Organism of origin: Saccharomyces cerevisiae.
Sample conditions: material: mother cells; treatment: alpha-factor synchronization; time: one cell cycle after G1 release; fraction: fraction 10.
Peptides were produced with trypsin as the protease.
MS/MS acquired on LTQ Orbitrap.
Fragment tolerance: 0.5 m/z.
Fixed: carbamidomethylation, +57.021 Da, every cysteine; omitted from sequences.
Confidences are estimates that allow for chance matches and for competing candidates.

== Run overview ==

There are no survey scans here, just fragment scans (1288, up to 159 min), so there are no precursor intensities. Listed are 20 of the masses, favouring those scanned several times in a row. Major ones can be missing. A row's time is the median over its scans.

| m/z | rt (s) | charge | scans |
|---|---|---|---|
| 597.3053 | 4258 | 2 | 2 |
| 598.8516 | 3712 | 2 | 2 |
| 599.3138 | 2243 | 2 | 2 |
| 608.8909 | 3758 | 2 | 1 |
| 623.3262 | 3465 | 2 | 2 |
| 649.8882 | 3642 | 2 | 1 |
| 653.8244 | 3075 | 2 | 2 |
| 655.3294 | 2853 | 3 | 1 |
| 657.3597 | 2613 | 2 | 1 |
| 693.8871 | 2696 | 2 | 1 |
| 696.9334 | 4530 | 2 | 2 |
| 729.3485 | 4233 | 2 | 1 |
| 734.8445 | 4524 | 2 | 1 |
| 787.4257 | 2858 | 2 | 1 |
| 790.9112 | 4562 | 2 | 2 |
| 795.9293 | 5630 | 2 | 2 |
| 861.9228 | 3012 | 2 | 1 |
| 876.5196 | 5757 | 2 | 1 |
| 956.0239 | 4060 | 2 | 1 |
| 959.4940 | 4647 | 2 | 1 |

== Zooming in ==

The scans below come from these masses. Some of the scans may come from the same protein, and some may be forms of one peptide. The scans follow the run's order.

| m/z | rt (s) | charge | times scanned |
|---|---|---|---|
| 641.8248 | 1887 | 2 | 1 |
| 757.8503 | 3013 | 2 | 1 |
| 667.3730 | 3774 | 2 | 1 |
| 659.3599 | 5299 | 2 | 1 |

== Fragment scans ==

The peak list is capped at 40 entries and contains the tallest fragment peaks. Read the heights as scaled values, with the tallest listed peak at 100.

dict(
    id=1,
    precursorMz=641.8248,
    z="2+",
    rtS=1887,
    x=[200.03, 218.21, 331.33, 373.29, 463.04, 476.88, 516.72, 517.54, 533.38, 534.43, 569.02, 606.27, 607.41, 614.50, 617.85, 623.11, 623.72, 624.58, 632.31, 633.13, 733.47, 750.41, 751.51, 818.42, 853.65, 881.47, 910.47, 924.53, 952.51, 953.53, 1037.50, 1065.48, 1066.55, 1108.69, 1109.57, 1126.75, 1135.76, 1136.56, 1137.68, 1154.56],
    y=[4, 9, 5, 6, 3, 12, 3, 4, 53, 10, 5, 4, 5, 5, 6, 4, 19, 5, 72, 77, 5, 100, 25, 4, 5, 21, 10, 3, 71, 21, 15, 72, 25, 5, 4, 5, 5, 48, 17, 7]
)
Putative IDs:
1. RSEYVDMAIAK, probability 99%
Annotation:
y2 +AK: 218.21
y3 +I: 331.33
y5 +MA: 533.38
y8 +YVD: 910.47
y10 +SE: 1126.75
b3 +RSE: 373.29
b6 +YVD: 750.41
b7 +M: 881.47
b8 +A: 952.51
b8²⁺: 476.88
b9 +I: 1065.48
b10 +A: 1136.56
b6-NH3: 733.47
a5: 607.41
a8: 924.53
a9: 1037.50
parent-H2O²⁺: 633.13
y5 isotope: 534.43
b6 isotope: 751.51
b8 isotope: 953.53
b9 isotope: 1066.55
b10 isotope: 1137.68

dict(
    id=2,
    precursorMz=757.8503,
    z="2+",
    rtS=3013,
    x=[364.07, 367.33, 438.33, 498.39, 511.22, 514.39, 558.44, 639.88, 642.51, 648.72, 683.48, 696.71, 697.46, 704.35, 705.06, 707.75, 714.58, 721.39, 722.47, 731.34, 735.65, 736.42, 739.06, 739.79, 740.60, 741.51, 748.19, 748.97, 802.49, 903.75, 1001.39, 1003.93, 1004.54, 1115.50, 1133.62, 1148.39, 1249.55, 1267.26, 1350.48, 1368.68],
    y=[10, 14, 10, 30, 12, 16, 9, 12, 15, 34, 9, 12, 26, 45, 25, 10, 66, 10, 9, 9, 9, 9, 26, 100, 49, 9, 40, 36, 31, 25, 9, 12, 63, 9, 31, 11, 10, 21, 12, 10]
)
Putative IDs:
1. MSYETTCQFLTK[+6.0201], probability 99%
Annotation:
y3 +LTK[+6.0201]: 367.33
y4 +F: 514.39
y5 +Q: 642.51
y6 +C: 802.49
y8 +TT: 1004.54
y9 +E: 1133.62
y10²⁺ +Y: 648.72
b4: 511.22
b8: 1001.39
b9 +F: 1148.39
y9-H2O²⁺: 558.44
y10-H2O²⁺: 639.88
y11-H2O²⁺: 683.48
b3-H2O: 364.07

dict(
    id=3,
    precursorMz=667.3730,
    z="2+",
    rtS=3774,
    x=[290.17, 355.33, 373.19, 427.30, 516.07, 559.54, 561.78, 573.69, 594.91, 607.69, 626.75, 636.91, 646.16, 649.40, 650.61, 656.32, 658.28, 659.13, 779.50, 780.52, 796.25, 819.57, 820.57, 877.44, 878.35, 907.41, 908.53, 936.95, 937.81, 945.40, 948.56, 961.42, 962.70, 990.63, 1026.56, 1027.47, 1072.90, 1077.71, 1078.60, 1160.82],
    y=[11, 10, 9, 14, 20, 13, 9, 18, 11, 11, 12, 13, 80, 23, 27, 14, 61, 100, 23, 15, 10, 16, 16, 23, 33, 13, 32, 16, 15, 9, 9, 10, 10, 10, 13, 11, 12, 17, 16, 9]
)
Putative IDs:
1. MIKVDTSDALLK, probability 90%
Annotation:
y5: 559.54
y6 +S: 646.16
y4-NH3: 427.30
b3-H2O or y3-H2O: 355.33
b3 or y3: 373.19
b9 or y9: 961.42
parent-H2O²⁺: 658.28

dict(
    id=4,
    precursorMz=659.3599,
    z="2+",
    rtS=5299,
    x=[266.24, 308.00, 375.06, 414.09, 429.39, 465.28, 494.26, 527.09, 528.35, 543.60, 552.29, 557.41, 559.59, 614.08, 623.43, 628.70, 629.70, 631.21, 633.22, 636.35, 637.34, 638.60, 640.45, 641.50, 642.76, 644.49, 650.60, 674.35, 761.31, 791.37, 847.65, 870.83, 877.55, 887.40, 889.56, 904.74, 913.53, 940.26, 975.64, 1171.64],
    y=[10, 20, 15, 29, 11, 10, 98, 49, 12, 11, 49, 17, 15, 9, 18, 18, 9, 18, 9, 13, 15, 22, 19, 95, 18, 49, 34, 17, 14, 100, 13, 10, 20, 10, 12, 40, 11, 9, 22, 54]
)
Putative IDs:
1. DVQAIFSQYLK[+6.0201], probability 99%
Annotation:
y2 +LK[+6.0201]: 266.24
y3 +Y: 429.39
y4 +Q: 557.41
y5 +S: 644.49
y6 +F: 791.37
y7 +I: 904.74
y8 +A: 975.64
y9²⁺ +Q: 552.29
b4: 414.09
b5 +I: 527.09
b6 +F: 674.35
b7 +S: 761.31
b8 +Q: 889.56
y7-NH3: 887.40
parent-H2O²⁺: 650.60

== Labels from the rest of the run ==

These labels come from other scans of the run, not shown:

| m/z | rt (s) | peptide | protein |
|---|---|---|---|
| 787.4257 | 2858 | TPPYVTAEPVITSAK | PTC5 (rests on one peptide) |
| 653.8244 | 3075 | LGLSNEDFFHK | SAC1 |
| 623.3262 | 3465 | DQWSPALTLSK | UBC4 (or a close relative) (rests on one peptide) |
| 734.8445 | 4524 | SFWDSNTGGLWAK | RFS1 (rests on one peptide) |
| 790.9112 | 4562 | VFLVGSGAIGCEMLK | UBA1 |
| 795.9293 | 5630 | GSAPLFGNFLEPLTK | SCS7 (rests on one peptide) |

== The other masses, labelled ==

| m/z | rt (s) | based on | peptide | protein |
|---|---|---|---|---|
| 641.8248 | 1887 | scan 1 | RSEYVDMAIAK | RPA190 |
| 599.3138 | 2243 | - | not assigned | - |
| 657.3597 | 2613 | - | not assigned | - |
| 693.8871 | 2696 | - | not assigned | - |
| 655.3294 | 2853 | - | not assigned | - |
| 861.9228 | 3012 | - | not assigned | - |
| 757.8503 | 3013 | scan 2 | MSYETTCQFLTK[+6.0201] | RPA190 |
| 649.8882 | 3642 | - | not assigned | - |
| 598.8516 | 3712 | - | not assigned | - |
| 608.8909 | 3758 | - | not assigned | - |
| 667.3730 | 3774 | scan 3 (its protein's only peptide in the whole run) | MIKVDTSDALLK | YNL120C (rests on one peptide) |
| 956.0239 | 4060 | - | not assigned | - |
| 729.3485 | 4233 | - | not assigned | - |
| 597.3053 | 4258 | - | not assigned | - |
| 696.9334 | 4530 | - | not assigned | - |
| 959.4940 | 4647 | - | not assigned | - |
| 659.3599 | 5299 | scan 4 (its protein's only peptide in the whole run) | DVQAIFSQYLK[+6.0201] | ADR1 (rests on one peptide) |
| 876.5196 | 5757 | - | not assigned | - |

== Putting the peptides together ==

- Scans 1 and 2: 2 peptides of DNA-directed RNA polymerase I subunit RPA190 (RPA190, P10964). These scans cover residues 185-195 and 1613-1624 of its 1664 residues.